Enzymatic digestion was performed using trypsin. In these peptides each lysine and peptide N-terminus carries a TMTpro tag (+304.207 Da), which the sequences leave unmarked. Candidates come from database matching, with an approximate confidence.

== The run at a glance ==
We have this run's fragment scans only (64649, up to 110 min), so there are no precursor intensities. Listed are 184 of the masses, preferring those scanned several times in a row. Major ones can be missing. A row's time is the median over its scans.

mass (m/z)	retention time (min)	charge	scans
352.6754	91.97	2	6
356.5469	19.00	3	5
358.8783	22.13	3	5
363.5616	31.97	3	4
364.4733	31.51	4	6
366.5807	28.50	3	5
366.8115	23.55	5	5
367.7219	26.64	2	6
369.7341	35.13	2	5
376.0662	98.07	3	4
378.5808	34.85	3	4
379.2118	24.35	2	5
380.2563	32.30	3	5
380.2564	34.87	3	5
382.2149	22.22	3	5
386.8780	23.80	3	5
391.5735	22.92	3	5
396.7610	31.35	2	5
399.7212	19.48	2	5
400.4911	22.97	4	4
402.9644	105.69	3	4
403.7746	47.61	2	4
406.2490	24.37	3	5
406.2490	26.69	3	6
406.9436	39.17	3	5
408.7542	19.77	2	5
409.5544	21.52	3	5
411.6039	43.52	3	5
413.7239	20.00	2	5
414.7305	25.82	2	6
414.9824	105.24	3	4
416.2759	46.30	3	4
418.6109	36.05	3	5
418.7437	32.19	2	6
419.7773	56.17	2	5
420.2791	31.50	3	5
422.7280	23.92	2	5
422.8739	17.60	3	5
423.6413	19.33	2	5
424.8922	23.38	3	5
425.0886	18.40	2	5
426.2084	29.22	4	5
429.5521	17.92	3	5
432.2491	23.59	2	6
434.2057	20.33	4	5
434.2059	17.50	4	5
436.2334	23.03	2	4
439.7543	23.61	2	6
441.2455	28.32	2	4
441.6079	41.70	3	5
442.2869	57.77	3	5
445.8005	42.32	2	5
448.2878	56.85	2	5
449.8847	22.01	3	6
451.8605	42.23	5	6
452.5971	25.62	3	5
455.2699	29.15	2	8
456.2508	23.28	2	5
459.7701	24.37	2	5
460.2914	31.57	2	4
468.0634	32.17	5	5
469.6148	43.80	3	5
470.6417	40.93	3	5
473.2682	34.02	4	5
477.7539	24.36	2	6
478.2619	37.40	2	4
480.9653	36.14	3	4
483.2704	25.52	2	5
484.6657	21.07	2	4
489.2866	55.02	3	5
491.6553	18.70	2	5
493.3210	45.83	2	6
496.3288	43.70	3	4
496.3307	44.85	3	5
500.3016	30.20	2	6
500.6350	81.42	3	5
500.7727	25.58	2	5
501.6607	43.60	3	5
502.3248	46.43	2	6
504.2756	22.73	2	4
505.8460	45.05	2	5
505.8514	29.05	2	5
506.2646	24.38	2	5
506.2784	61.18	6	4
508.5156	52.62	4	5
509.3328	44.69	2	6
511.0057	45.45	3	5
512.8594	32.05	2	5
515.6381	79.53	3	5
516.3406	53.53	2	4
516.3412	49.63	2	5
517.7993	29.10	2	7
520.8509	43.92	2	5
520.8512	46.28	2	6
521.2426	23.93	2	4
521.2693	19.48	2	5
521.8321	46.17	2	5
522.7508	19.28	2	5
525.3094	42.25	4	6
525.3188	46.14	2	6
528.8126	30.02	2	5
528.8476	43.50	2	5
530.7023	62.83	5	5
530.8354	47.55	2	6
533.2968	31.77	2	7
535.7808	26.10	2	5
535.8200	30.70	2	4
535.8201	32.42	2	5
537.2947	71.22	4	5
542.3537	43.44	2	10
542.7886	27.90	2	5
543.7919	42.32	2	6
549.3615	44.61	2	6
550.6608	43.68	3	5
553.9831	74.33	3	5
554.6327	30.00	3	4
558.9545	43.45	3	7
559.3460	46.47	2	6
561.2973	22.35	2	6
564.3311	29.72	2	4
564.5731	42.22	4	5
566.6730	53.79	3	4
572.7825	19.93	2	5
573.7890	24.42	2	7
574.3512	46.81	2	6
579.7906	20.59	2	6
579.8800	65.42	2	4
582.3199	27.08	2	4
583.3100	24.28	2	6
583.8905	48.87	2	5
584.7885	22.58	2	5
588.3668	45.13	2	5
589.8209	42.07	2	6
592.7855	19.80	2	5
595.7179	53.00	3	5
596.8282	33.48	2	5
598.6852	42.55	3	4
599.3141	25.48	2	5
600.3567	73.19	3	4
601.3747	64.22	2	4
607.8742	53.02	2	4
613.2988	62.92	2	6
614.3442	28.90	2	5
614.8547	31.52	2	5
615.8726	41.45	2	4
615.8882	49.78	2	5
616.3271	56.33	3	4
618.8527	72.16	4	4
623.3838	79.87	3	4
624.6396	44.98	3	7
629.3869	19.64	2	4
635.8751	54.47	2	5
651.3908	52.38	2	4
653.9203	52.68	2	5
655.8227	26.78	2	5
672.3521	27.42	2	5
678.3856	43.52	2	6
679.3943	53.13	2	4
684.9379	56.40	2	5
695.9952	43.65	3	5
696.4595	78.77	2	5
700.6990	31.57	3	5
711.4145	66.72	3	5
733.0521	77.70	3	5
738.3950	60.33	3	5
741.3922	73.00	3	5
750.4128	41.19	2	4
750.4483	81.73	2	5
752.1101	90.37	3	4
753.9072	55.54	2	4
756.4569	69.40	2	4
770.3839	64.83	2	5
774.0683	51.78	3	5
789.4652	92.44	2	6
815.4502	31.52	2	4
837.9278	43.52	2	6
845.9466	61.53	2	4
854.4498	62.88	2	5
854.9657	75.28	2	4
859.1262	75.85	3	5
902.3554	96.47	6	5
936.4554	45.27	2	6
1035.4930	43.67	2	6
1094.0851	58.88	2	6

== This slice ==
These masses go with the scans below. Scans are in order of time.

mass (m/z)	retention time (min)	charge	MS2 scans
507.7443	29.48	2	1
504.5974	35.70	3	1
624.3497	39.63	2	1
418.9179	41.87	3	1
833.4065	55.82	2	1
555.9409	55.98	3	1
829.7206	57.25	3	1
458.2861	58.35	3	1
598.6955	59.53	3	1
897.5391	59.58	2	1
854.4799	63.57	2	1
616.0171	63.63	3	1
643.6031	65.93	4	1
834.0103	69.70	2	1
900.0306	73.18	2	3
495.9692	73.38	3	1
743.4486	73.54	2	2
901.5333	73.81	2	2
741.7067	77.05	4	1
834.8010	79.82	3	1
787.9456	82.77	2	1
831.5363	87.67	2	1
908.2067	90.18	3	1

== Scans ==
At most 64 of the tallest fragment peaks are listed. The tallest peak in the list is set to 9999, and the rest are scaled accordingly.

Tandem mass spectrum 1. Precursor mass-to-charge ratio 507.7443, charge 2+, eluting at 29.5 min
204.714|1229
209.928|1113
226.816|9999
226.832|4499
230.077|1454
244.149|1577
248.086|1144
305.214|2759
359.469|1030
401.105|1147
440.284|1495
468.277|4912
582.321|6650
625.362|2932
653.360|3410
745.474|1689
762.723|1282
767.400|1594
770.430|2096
Peptide candidates: none found

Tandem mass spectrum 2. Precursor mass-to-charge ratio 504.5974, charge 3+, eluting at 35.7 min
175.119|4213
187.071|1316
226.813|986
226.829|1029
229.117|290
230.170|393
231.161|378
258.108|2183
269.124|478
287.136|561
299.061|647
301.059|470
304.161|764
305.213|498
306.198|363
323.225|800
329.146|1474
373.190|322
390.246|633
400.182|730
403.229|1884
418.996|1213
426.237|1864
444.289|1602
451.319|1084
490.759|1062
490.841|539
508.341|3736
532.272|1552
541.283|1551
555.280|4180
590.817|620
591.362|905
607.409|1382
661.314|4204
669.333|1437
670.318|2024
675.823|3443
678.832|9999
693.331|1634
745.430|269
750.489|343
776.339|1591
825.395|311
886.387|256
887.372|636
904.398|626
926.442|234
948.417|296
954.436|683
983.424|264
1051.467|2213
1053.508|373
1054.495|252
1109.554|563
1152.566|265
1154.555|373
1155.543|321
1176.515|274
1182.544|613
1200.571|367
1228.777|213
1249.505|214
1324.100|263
Peptide candidates:
  RFQDEEVQ(deam)R (confidence 99%)
Ion assignments: y1 at 175.119; b1^2 at 231.161; y2-NH3 at 287.136; y2 at 304.161; intact tag at 305.213; y3 at 403.229; b4^2 at 426.237; b5^2 at 490.759; y4 at 532.272; b6^2 at 555.280; y5 at 661.314; b8^2 at 669.333; y6 at 776.339; y7-H2O at 886.387; y7-NH3 at 887.372; y7 at 904.398; y8 at 1051.467; b6 at 1109.554

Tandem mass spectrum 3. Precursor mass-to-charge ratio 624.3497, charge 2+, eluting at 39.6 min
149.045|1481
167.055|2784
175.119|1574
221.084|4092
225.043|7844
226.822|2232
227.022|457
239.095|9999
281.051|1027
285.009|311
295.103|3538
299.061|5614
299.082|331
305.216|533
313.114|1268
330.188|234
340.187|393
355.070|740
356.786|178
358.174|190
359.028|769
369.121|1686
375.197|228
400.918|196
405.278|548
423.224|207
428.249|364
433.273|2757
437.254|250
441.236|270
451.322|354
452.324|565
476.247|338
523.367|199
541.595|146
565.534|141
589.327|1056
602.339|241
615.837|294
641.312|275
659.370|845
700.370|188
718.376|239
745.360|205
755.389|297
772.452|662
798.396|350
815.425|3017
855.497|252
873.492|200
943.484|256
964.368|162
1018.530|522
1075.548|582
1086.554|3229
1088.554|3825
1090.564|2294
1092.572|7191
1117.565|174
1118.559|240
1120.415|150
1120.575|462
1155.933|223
Peptide candidates:
  QPELTAER (confidence 99%)
Ion assignments: y1 at 175.119; intact tag at 305.216; y3-NH3 at 358.174; y3 at 375.197; a1 at 405.278; b1 at 433.273; y4 at 476.247; y5 at 589.327; p-NH3^2 at 615.837; b3 at 659.370; y6-H2O at 700.370; y6 at 718.376; b4 at 772.452; y7-NH3 at 798.396; y7 at 815.425; b5-H2O at 855.497; b5 at 873.492

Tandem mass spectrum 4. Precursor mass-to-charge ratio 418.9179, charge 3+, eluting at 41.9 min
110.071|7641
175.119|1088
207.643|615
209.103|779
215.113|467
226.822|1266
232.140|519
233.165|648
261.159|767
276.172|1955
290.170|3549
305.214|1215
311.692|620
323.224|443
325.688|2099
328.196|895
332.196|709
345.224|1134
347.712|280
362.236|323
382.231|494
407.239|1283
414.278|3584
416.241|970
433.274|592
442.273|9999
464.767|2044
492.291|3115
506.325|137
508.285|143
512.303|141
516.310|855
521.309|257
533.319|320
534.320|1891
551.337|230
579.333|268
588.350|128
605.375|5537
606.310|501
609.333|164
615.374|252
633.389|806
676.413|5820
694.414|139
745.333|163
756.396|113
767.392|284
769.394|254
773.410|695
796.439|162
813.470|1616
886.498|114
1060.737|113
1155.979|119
Peptide candidates:
  HHALFLGR (confidence 99%)
Ion assignments: immonium H at 110.071; y1 at 175.119; HA internal at 209.103; y2-NH3 at 215.113; y2 at 232.140; LF-CO internal at 233.165; LF internal at 261.159; b2^2 at 290.170; intact tag at 305.214; b3^2 at 325.688; y3-NH3 at 328.196; ALF internal at 332.196; y3 at 345.224; b4^2 at 382.231; y7^2 at 407.239; a1 at 414.278; b1 at 442.273; y4 at 492.291; b6^2 at 512.303; a2 at 551.337; b2 at 579.333; y5-NH3 at 588.350; y5 at 605.375; y6 at 676.413; y7-NH3 at 796.439; y7 at 813.470

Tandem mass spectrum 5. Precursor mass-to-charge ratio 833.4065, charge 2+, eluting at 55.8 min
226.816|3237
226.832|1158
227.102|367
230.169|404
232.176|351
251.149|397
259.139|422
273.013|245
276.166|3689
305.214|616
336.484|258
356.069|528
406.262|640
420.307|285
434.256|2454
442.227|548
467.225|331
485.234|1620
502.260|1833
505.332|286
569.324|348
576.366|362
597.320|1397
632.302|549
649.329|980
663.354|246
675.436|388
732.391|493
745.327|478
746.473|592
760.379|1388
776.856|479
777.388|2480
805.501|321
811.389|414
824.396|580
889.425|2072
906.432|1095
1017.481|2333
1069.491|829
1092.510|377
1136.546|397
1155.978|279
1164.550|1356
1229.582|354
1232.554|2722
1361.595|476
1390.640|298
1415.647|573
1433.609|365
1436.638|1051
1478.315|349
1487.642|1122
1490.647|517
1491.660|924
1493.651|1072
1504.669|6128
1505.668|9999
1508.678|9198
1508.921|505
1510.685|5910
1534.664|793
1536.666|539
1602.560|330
Peptide candidates:
  EYYEQFPETR (confidence 99%)
Ion assignments: y2-NH3 at 259.139; y2 at 276.166; intact tag at 305.214; a1 at 406.262; b1 at 434.256; y4-NH3 at 485.234; y4 at 502.260; a2 at 569.324; b2 at 597.320; y5-NH3 at 632.302; y5 at 649.329; a3 at 732.391; b3 at 760.379; y6 at 777.388; p-H2O^2 at 824.396; b4 at 889.425; y7 at 906.432; b5 at 1017.481; y8 at 1069.491; b6 at 1164.550; y9 at 1232.554; b8 at 1390.640

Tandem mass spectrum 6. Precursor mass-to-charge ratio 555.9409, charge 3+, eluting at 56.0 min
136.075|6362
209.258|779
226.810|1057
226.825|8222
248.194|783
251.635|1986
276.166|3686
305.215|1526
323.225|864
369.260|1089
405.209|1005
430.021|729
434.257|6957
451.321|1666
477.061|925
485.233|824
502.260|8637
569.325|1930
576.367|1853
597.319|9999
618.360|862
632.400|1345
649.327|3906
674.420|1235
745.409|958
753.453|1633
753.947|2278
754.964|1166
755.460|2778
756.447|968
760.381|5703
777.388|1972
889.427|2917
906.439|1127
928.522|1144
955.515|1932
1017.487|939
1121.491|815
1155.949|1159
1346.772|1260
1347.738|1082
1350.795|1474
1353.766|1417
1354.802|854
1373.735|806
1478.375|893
Same neutral mass as scan 5, at another charge and at about the same time. Recurring here: scan 5's b3, b4, b5, y2, y4, y5, y6 and y7.
Peptide candidates:
  EYYEQFPETR (confidence 99%)
Ion assignments: immonium Y at 136.075; y4^2 at 251.635; y2 at 276.166; intact tag at 305.215; y3 at 405.209; b1 at 434.257; y4-NH3 at 485.233; y4 at 502.260; a2 at 569.325; b2 at 597.319; y5 at 649.327; b3 at 760.381; y6 at 777.388; b4 at 889.427; y7 at 906.439; b5 at 1017.487

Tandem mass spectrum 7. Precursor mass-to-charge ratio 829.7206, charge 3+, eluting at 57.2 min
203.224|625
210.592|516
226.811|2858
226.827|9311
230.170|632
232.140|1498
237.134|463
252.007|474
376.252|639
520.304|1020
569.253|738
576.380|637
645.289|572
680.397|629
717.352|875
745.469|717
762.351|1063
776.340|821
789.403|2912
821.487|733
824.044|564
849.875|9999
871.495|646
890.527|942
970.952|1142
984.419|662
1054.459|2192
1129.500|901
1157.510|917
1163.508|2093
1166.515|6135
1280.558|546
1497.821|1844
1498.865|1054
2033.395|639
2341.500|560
Peptide candidates:
  GASPGDFPREDYETNWEGR (confidence 90%)
Ion assignments: y2 at 232.140; b3 at 520.304; b11^2 at 717.352; y6 at 762.351; y12^2 at 776.340; b6 at 789.403; p-NH3^3 at 824.044; y13^2 at 849.875; b15^2 at 970.952; y16^2 at 984.419; y8 at 1054.459

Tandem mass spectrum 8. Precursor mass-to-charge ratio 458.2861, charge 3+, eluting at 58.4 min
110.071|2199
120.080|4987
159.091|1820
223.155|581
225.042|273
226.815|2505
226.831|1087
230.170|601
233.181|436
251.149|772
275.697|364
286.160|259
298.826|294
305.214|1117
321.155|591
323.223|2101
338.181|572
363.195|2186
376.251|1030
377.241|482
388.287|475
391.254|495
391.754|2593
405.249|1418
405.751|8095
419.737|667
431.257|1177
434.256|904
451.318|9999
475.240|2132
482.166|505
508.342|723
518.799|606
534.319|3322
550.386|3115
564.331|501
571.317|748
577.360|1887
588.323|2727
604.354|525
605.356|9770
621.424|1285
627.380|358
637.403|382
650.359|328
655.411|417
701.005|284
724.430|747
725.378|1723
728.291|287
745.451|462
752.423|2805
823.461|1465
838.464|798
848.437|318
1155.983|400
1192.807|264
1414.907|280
Peptide candidates:
  ATGAFAVK (confidence 99%)
Ion assignments: immonium F at 120.080; y2^2 at 275.697; intact tag at 305.214; b1 at 376.251; y1 at 451.318; b3 at 534.319; y2 at 550.386; a4 at 577.360; b4 at 605.356; y3 at 621.424; a5 at 724.430; b5 at 752.423; b6 at 823.461

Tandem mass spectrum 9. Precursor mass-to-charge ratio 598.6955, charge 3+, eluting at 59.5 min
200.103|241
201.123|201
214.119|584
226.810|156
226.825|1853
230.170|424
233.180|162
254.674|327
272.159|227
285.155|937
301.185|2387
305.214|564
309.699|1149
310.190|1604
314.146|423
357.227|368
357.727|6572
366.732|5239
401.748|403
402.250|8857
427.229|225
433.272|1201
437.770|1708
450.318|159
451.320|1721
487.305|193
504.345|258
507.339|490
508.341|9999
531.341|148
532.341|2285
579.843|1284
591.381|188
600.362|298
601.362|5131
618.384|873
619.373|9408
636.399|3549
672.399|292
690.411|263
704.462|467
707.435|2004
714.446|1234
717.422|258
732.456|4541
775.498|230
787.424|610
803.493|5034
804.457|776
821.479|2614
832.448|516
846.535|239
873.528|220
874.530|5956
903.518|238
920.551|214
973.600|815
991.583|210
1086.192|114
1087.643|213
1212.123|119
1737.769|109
Peptide candidates:
  GAVSLAAVNAQGK (confidence 99%)
Ion assignments: AQ internal at 200.103; SL internal at 201.123; VN internal at 214.119; y2^2 at 254.674; SLA internal at 272.159; AVN internal at 285.155; intact tag at 305.214; y3-NH3^2 at 310.190; NAQ internal at 314.146; b2 at 433.272; y1 at 451.320; a3 at 504.345; y2 at 508.341; b3 at 532.341; y9-NH3^2 at 579.843; a4 at 591.381; b4-H2O at 601.362; y3-H2O at 618.384; b4 at 619.373; y3 at 636.399; y11-H2O^2 at 672.399; y4-NH3 at 690.411; a5 at 704.462; y4 at 707.435; b5-H2O at 714.446; b5 at 732.456; a6 at 775.498; b6 at 803.493; y5-NH3 at 804.457; y5 at 821.479; a7 at 846.535; b7 at 874.530; y6-NH3 at 903.518; y6 at 920.551; b8 at 973.600; y7 at 991.583; b9 at 1087.643

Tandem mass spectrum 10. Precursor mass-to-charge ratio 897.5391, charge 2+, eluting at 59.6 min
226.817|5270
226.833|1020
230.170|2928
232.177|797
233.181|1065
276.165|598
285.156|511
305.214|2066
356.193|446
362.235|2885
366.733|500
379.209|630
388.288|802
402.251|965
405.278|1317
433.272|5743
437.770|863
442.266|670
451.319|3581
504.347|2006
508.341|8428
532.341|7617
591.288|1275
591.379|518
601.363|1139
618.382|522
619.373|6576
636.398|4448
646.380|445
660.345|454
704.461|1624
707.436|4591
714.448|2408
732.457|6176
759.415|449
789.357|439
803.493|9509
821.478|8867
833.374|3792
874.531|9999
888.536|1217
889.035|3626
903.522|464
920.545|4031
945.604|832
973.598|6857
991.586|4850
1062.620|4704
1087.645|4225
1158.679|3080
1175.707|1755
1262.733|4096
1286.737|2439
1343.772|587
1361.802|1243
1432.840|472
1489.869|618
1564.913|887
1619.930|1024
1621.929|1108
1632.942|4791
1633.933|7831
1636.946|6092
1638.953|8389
The same neutral mass as scan 9, at another charge and at about the same time. Recurring here: scan 9's b9, y1, y2, y3, y4, y5, y6 and y7.
Peptide candidates:
  GAVSLAAVNAQGK (confidence 99%)
Ion assignments: AVN internal at 285.156; intact tag at 305.214; AAVN internal at 356.193; b1 at 362.235; a2 at 405.278; b2 at 433.272; y1 at 451.319; a3 at 504.347; y2 at 508.341; b3 at 532.341; a4 at 591.379; b4-H2O at 601.363; b4 at 619.373; y3 at 636.398; a5 at 704.461; y4 at 707.436; b5-H2O at 714.448; b5 at 732.457; b6 at 803.493; y5 at 821.478; b7 at 874.531; p-H2O^2 at 888.536; y6-NH3 at 903.522; y6 at 920.545; a8 at 945.604; b8 at 973.598; y7 at 991.586; y8 at 1062.620; b9 at 1087.645; b10 at 1158.679; y9 at 1175.707; y10 at 1262.733; b11 at 1286.737; y11 at 1361.802; y12 at 1432.840

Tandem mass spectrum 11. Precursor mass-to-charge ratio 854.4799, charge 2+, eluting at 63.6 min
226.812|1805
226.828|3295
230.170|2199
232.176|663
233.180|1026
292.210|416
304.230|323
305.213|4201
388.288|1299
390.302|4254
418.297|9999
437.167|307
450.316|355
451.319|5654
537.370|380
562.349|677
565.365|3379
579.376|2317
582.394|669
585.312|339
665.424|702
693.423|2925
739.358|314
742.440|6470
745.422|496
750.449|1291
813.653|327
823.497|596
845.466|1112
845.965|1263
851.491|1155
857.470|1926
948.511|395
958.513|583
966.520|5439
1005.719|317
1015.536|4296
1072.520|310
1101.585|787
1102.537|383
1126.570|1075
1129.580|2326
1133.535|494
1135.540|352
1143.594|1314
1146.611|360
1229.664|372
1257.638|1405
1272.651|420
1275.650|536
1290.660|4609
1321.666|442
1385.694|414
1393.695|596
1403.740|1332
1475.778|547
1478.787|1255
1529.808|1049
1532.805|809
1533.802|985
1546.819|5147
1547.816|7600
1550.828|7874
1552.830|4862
Peptide candidates:
  IFQGTDYQK (confidence 99%)
Ion assignments: intact tag at 305.213; a1 at 390.302; b1 at 418.297; GTDY internal at 437.167; y1 at 451.319; a2 at 537.370; y2-NH3 at 562.349; b2 at 565.365; y2 at 579.376; a3 at 665.424; b3 at 693.423; y3 at 742.440; b4 at 750.449; a5 at 823.497; p-NH3^2 at 845.965; b5 at 851.491; y4 at 857.470; b6-H2O at 948.511; y5 at 958.513; b6 at 966.520; y6 at 1015.536; a7 at 1101.585; y7-NH3 at 1126.570; b7 at 1129.580; y7 at 1143.594; b8 at 1257.638; y8-H2O at 1272.651; y8 at 1290.660

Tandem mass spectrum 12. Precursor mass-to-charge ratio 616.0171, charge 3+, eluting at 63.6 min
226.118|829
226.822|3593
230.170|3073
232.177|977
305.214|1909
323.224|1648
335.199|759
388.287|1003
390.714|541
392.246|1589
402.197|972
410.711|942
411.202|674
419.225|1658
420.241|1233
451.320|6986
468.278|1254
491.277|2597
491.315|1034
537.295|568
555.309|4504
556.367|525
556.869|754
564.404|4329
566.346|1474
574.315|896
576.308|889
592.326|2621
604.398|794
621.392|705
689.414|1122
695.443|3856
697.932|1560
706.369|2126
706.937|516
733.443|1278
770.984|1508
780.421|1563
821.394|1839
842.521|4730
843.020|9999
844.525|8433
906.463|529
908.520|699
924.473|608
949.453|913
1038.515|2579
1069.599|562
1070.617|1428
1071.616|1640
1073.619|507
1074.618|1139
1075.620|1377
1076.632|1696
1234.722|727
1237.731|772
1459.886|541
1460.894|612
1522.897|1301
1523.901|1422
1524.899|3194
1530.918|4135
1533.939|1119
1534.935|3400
Peptide candidates:
  YSPQGSNIMIK (confidence 99%)
Ion assignments: intact tag at 305.214; y1 at 451.320; b1 at 468.278; b2-H2O at 537.295; b2 at 555.309; y2 at 564.404; y3 at 695.443; b4 at 780.421; b6-H2O at 906.463; b6 at 924.473; b7 at 1038.515

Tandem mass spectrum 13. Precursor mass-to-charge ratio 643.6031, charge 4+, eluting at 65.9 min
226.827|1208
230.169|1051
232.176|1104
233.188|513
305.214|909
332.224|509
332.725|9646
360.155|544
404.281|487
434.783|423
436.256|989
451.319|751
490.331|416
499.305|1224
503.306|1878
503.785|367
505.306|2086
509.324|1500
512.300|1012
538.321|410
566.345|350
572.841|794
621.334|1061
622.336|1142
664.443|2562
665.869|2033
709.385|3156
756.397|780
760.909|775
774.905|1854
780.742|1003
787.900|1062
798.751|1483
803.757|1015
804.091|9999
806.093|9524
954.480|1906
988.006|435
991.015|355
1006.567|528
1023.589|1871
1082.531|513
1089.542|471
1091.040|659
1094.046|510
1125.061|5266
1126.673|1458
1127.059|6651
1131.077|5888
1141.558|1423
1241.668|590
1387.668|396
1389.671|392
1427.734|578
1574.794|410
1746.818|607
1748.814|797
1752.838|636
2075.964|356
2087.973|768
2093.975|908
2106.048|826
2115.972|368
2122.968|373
Peptide candidates:
  MKEFGESMPFDGKR (confidence 99%)
Ion assignments: intact tag at 305.214; y3^2 at 332.725; PFD internal at 360.155; b2^2 at 434.783; b1 at 436.256; b3^2 at 499.305; y6-NH3^2 at 503.785; y6^2 at 512.300; b4^2 at 572.841; y8^2 at 621.334; y3 at 664.443; b6^2 at 665.869; b7^2 at 709.385; b8^2 at 774.905; y11^2 at 787.900; b11^2 at 954.480; y6-NH3 at 1006.567; y6 at 1023.589; y8 at 1241.668; y10 at 1427.734; y11 at 1574.794

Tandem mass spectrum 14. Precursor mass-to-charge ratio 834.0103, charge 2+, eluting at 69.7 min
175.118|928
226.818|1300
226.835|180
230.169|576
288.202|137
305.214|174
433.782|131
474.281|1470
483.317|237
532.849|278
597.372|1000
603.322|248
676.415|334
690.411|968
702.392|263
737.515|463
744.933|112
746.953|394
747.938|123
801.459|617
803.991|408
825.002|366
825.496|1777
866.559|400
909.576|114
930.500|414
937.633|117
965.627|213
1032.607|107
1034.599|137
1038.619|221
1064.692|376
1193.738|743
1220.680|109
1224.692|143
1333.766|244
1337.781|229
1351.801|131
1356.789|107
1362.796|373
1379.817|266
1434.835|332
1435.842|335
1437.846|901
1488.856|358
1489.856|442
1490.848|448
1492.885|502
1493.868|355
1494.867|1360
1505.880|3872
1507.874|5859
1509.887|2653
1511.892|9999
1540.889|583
Peptide candidates:
  KEVVEWLR (confidence 99%)
Ion assignments: y1 at 175.118; y2 at 288.202; intact tag at 305.214; y3 at 474.281; b4^2 at 532.849; b5^2 at 597.372; y4 at 603.322; b6^2 at 690.411; y5 at 702.392; b1 at 737.515; b7^2 at 746.953; y6 at 801.459; p-H2O^2 at 825.002; p-NH3^2 at 825.496; b2 at 866.559; y7 at 930.500; a3 at 937.633; b3 at 965.627; b4 at 1064.692; b5 at 1193.738; b6-NH3 at 1362.796; b6 at 1379.817; b7 at 1492.885

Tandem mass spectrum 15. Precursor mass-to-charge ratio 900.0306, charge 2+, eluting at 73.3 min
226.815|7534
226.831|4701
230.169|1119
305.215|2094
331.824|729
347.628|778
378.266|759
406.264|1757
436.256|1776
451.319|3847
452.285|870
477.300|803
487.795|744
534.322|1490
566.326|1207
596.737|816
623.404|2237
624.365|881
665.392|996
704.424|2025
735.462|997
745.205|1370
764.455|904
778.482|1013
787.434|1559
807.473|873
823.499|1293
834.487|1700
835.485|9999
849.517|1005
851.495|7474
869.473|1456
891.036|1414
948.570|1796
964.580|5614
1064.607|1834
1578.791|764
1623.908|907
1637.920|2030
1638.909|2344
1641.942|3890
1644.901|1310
Peptide candidates:
  TAGGLFIPDTAK (confidence 99%)
Ion assignments: intact tag at 305.215; a1 at 378.266; b1 at 406.264; y1 at 451.319; b2 at 477.300; b3 at 534.322; y3 at 623.404; y9-H2O^2 at 624.365; b5 at 704.424; a6 at 823.499; y5 at 835.485; b6 at 851.495; p-H2O^2 at 891.036; y6 at 948.570; b7 at 964.580

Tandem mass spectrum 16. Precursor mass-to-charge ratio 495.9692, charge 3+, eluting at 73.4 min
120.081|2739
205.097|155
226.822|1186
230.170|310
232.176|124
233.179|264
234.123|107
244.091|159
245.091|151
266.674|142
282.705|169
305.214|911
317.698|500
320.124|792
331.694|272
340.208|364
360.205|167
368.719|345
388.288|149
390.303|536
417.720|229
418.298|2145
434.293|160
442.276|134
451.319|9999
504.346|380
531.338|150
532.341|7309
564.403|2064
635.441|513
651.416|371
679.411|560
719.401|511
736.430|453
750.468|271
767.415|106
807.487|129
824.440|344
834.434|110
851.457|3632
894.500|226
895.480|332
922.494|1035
Peptide candidates:
  LNFGDAIK (confidence 60%)
  INFGDAIK (confidence 35%)
Ion assignments under the best match: immonium F at 120.081; FG internal at 205.097; GDA internal at 244.091; y2^2 at 282.705; intact tag at 305.214; FGD internal at 320.124; a1 at 390.303; b1 at 418.298; y1-NH3 at 434.293; y1 at 451.319; a2 at 504.346; b2 at 532.341; y2 at 564.403; y3 at 635.441; a3 at 651.416; b3 at 679.411; b4-NH3 at 719.401; b4 at 736.430; y4 at 750.468; y5 at 807.487; b5-NH3 at 834.434; b5 at 851.457; a6 at 894.500; b6 at 922.494

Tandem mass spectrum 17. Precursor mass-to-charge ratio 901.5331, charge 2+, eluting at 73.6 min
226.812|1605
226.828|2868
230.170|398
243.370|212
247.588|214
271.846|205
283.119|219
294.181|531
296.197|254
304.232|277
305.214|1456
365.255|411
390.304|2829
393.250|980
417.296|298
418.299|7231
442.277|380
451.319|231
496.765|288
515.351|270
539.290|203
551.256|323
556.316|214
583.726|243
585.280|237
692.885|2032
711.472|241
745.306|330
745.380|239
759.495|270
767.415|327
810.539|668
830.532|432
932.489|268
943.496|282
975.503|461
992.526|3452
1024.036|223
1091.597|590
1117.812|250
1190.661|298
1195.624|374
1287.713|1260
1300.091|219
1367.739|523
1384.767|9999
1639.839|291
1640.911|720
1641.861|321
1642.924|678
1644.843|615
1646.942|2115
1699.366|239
Peptide candidates:
  LPPVVPAGPNNPLGR (confidence 99%)
Ion assignments: PPV internal at 294.181; PVV internal at 296.197; intact tag at 305.214; a1 at 390.304; PPVV internal at 393.250; b1 at 418.299; y4 at 442.277; y10^2 at 496.765; b2 at 515.351; y5-NH3 at 539.290; PAGPNN internal at 551.256; y5 at 556.316; y14^2 at 692.885; b4 at 711.472; y7 at 767.415; b5 at 810.539; y10-NH3 at 975.503; y10 at 992.526; y11 at 1091.597; y12 at 1190.661; y13 at 1287.713; y14-NH3 at 1367.739; y14 at 1384.767

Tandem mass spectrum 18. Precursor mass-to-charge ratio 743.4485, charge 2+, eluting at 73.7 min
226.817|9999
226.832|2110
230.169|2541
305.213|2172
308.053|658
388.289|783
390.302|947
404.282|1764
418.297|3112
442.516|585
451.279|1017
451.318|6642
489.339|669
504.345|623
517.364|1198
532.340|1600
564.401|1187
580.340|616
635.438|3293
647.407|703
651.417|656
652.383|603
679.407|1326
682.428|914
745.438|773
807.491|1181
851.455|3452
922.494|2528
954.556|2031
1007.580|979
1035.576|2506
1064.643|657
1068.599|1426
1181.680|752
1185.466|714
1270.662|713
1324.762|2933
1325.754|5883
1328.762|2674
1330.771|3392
Peptide candidates:
  LNFGDAIK (confidence 60%)
  INFGDAIK (confidence 35%)
Ion assignments under the best match: intact tag at 305.213; a1 at 390.302; b1 at 418.297; y1 at 451.318; a2 at 504.345; b2 at 532.340; y2 at 564.401; y3 at 635.438; a3 at 651.417; b3 at 679.407; y5 at 807.491; b5 at 851.455; b6 at 922.494; y6 at 954.556; a7 at 1007.580; b7 at 1035.576; y7 at 1068.599

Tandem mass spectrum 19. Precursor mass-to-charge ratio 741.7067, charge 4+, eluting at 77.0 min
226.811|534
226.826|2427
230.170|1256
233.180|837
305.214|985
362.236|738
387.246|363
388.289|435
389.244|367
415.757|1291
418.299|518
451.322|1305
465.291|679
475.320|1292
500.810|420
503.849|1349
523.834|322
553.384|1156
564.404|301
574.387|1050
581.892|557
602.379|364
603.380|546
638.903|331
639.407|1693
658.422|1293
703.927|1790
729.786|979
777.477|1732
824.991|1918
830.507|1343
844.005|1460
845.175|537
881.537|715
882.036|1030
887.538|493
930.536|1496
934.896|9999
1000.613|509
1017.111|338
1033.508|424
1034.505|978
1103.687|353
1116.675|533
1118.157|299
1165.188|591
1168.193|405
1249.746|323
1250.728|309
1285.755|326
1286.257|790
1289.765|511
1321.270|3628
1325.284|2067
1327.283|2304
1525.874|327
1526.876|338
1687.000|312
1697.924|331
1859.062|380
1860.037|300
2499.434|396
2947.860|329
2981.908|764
Peptide candidates:
  GIVKVGDEIEIVGIRPTQK (confidence 99%)
Ion assignments: intact tag at 305.214; b1 at 362.236; y4^2 at 389.244; y1 at 451.322; b2 at 475.320; b4^2 at 503.849; y6^2 at 523.834; b5^2 at 553.384; b3 at 574.387; b6^2 at 581.892; b7^2 at 639.407; y9^2 at 658.422; b8^2 at 703.927; b15^3 at 729.786; y4 at 777.477; b10^2 at 824.991; y17^3 at 830.507; y12^2 at 844.005; b11^2 at 881.537; b11^2 M+1 at 882.036; y7 at 1103.687; y12 at 1687.000; y14 at 1859.062

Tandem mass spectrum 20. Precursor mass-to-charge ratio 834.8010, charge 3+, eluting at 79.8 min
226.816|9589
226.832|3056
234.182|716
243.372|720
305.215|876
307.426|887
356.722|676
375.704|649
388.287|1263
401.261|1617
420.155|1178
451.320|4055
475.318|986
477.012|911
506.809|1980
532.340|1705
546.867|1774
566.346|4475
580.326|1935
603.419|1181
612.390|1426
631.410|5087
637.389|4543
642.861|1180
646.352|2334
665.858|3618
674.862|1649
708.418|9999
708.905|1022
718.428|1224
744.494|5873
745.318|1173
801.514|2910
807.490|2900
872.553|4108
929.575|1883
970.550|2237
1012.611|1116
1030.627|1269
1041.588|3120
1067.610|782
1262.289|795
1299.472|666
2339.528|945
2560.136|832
Peptide candidates:
  GLGVLGAGTM(ox)GGGIAYVAADK (confidence 99%)
Ion assignments: intact tag at 305.215; y1 at 451.320; b2 at 475.318; b3 at 532.340; y2 at 566.346; b4 at 631.410; y3 at 637.389; y4 at 708.418; b5 at 744.494; b6 at 801.514; y5 at 807.490; b7 at 872.553; b8 at 929.575; y6 at 970.550; b9-H2O at 1012.611; b9 at 1030.627; y7 at 1041.588

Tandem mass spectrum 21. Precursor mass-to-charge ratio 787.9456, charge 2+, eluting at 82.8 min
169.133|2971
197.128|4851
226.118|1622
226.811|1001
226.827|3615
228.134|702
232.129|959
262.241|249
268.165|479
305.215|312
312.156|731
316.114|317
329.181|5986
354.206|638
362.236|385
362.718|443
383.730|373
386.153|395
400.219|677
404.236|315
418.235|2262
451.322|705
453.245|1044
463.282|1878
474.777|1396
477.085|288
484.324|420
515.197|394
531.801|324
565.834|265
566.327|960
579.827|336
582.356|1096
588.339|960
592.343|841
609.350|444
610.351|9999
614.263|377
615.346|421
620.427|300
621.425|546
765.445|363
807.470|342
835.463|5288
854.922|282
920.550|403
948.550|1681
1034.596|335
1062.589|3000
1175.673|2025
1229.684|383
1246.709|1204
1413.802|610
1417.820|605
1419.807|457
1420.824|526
Peptide candidates:
  GTFPQLNLAPVN (confidence 99%)
Ion assignments: PV-CO internal at 169.133; PV internal at 197.128; PQ internal at 226.118; LN internal at 228.134; y2 at 232.129; APV internal at 268.165; intact tag at 305.215; y3-NH3 at 312.156; y3 at 329.181; b1 at 362.236; y4 at 400.219; PQLN internal at 453.245; b2 at 463.282; PQLNL internal at 566.327; a3 at 582.356; b3-H2O at 592.343; b3 at 610.351; a5 at 807.470; b5 at 835.463; a6 at 920.550; b6 at 948.550; a7 at 1034.596; b7 at 1062.589; b8 at 1175.673; b9-NH3 at 1229.684; b9 at 1246.709

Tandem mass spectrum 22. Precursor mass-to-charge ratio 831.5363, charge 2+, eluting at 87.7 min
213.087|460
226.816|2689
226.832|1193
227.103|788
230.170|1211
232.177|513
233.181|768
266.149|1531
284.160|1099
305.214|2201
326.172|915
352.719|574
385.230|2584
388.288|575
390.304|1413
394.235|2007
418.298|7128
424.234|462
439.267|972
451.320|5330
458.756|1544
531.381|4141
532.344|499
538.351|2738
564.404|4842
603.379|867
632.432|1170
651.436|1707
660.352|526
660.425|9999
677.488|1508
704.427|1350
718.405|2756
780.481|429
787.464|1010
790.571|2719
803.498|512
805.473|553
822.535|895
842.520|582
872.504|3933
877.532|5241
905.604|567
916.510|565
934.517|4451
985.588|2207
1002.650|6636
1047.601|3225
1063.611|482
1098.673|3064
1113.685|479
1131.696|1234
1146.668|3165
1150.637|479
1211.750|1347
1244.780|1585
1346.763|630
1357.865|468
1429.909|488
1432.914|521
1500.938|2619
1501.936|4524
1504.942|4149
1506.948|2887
Peptide candidates:
  LLEPDLILK (confidence 99%)
Ion assignments: PD internal at 213.087; EP internal at 227.103; intact tag at 305.214; PDL internal at 326.172; a1 at 390.304; b1 at 418.298; y1 at 451.320; b2 at 531.381; y2 at 564.404; a3 at 632.432; b3 at 660.425; y3 at 677.488; y4 at 790.571; p-H2O^2 at 822.535; b5 at 872.504; y5 at 905.604; b6 at 985.588; y6 at 1002.650; b7 at 1098.673; y7-H2O at 1113.685; y7 at 1131.696; b8 at 1211.750; y8 at 1244.780
Likely also present: LNATTELVPVSWPEISK (3+, m/z 831.48): b2 at 532.344; y2 at 538.351; b3 at 603.379; y3 at 651.436; b4 at 704.427; y4 at 780.481; b5 at 805.473; y5 at 877.532; b6 at 934.517; b7 at 1047.601; y6 at 1063.611; b8 at 1146.668; y7 at 1150.637; y9 at 1346.763

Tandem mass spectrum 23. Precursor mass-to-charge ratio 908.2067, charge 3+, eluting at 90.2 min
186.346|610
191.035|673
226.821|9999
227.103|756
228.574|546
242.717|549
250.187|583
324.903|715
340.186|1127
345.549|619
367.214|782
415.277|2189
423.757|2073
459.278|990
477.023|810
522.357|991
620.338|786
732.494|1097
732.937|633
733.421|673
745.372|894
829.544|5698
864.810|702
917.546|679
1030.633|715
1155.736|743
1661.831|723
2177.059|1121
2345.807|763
Peptide candidates:
  APM(ox)ILALANPEPEILPPLAK (confidence 90%)
Ion assignments: PEI internal at 340.186; y5^2 at 415.277; y2 at 522.357; b3 at 620.338; y4 at 732.494; b4 at 733.421; y5 at 829.544; b6 at 917.546; b7 at 1030.633

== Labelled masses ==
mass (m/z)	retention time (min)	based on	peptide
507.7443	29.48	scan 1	unlabelled
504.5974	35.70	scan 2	RFQDEEVQ(deam)R
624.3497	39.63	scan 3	QPELTAER
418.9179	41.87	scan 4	HHALFLGR
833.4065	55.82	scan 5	EYYEQFPETR
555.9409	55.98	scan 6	EYYEQFPETR
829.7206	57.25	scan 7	GASPGDFPREDYETNWEGR
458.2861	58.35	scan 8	ATGAFAVK
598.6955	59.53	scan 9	GAVSLAAVNAQGK
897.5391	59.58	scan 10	GAVSLAAVNAQGK
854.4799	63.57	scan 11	IFQGTDYQK
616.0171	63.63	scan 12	YSPQGSNIMIK
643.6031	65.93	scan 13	MKEFGESMPFDGKR
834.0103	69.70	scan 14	KEVVEWLR
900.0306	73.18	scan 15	TAGGLFIPDTAK
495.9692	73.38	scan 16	LNFGDAIK (I or L uncertain)
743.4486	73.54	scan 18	LNFGDAIK (I or L uncertain)
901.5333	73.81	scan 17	LPPVVPAGPNNPLGR
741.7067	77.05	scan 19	GIVKVGDEIEIVGIRPTQK
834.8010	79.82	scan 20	GLGVLGAGTM(ox)GGGIAYVAADK
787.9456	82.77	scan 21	GTFPQLNLAPVN
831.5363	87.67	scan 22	LLEPDLILK
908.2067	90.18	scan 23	APM(ox)ILALANPEPEILPPLAK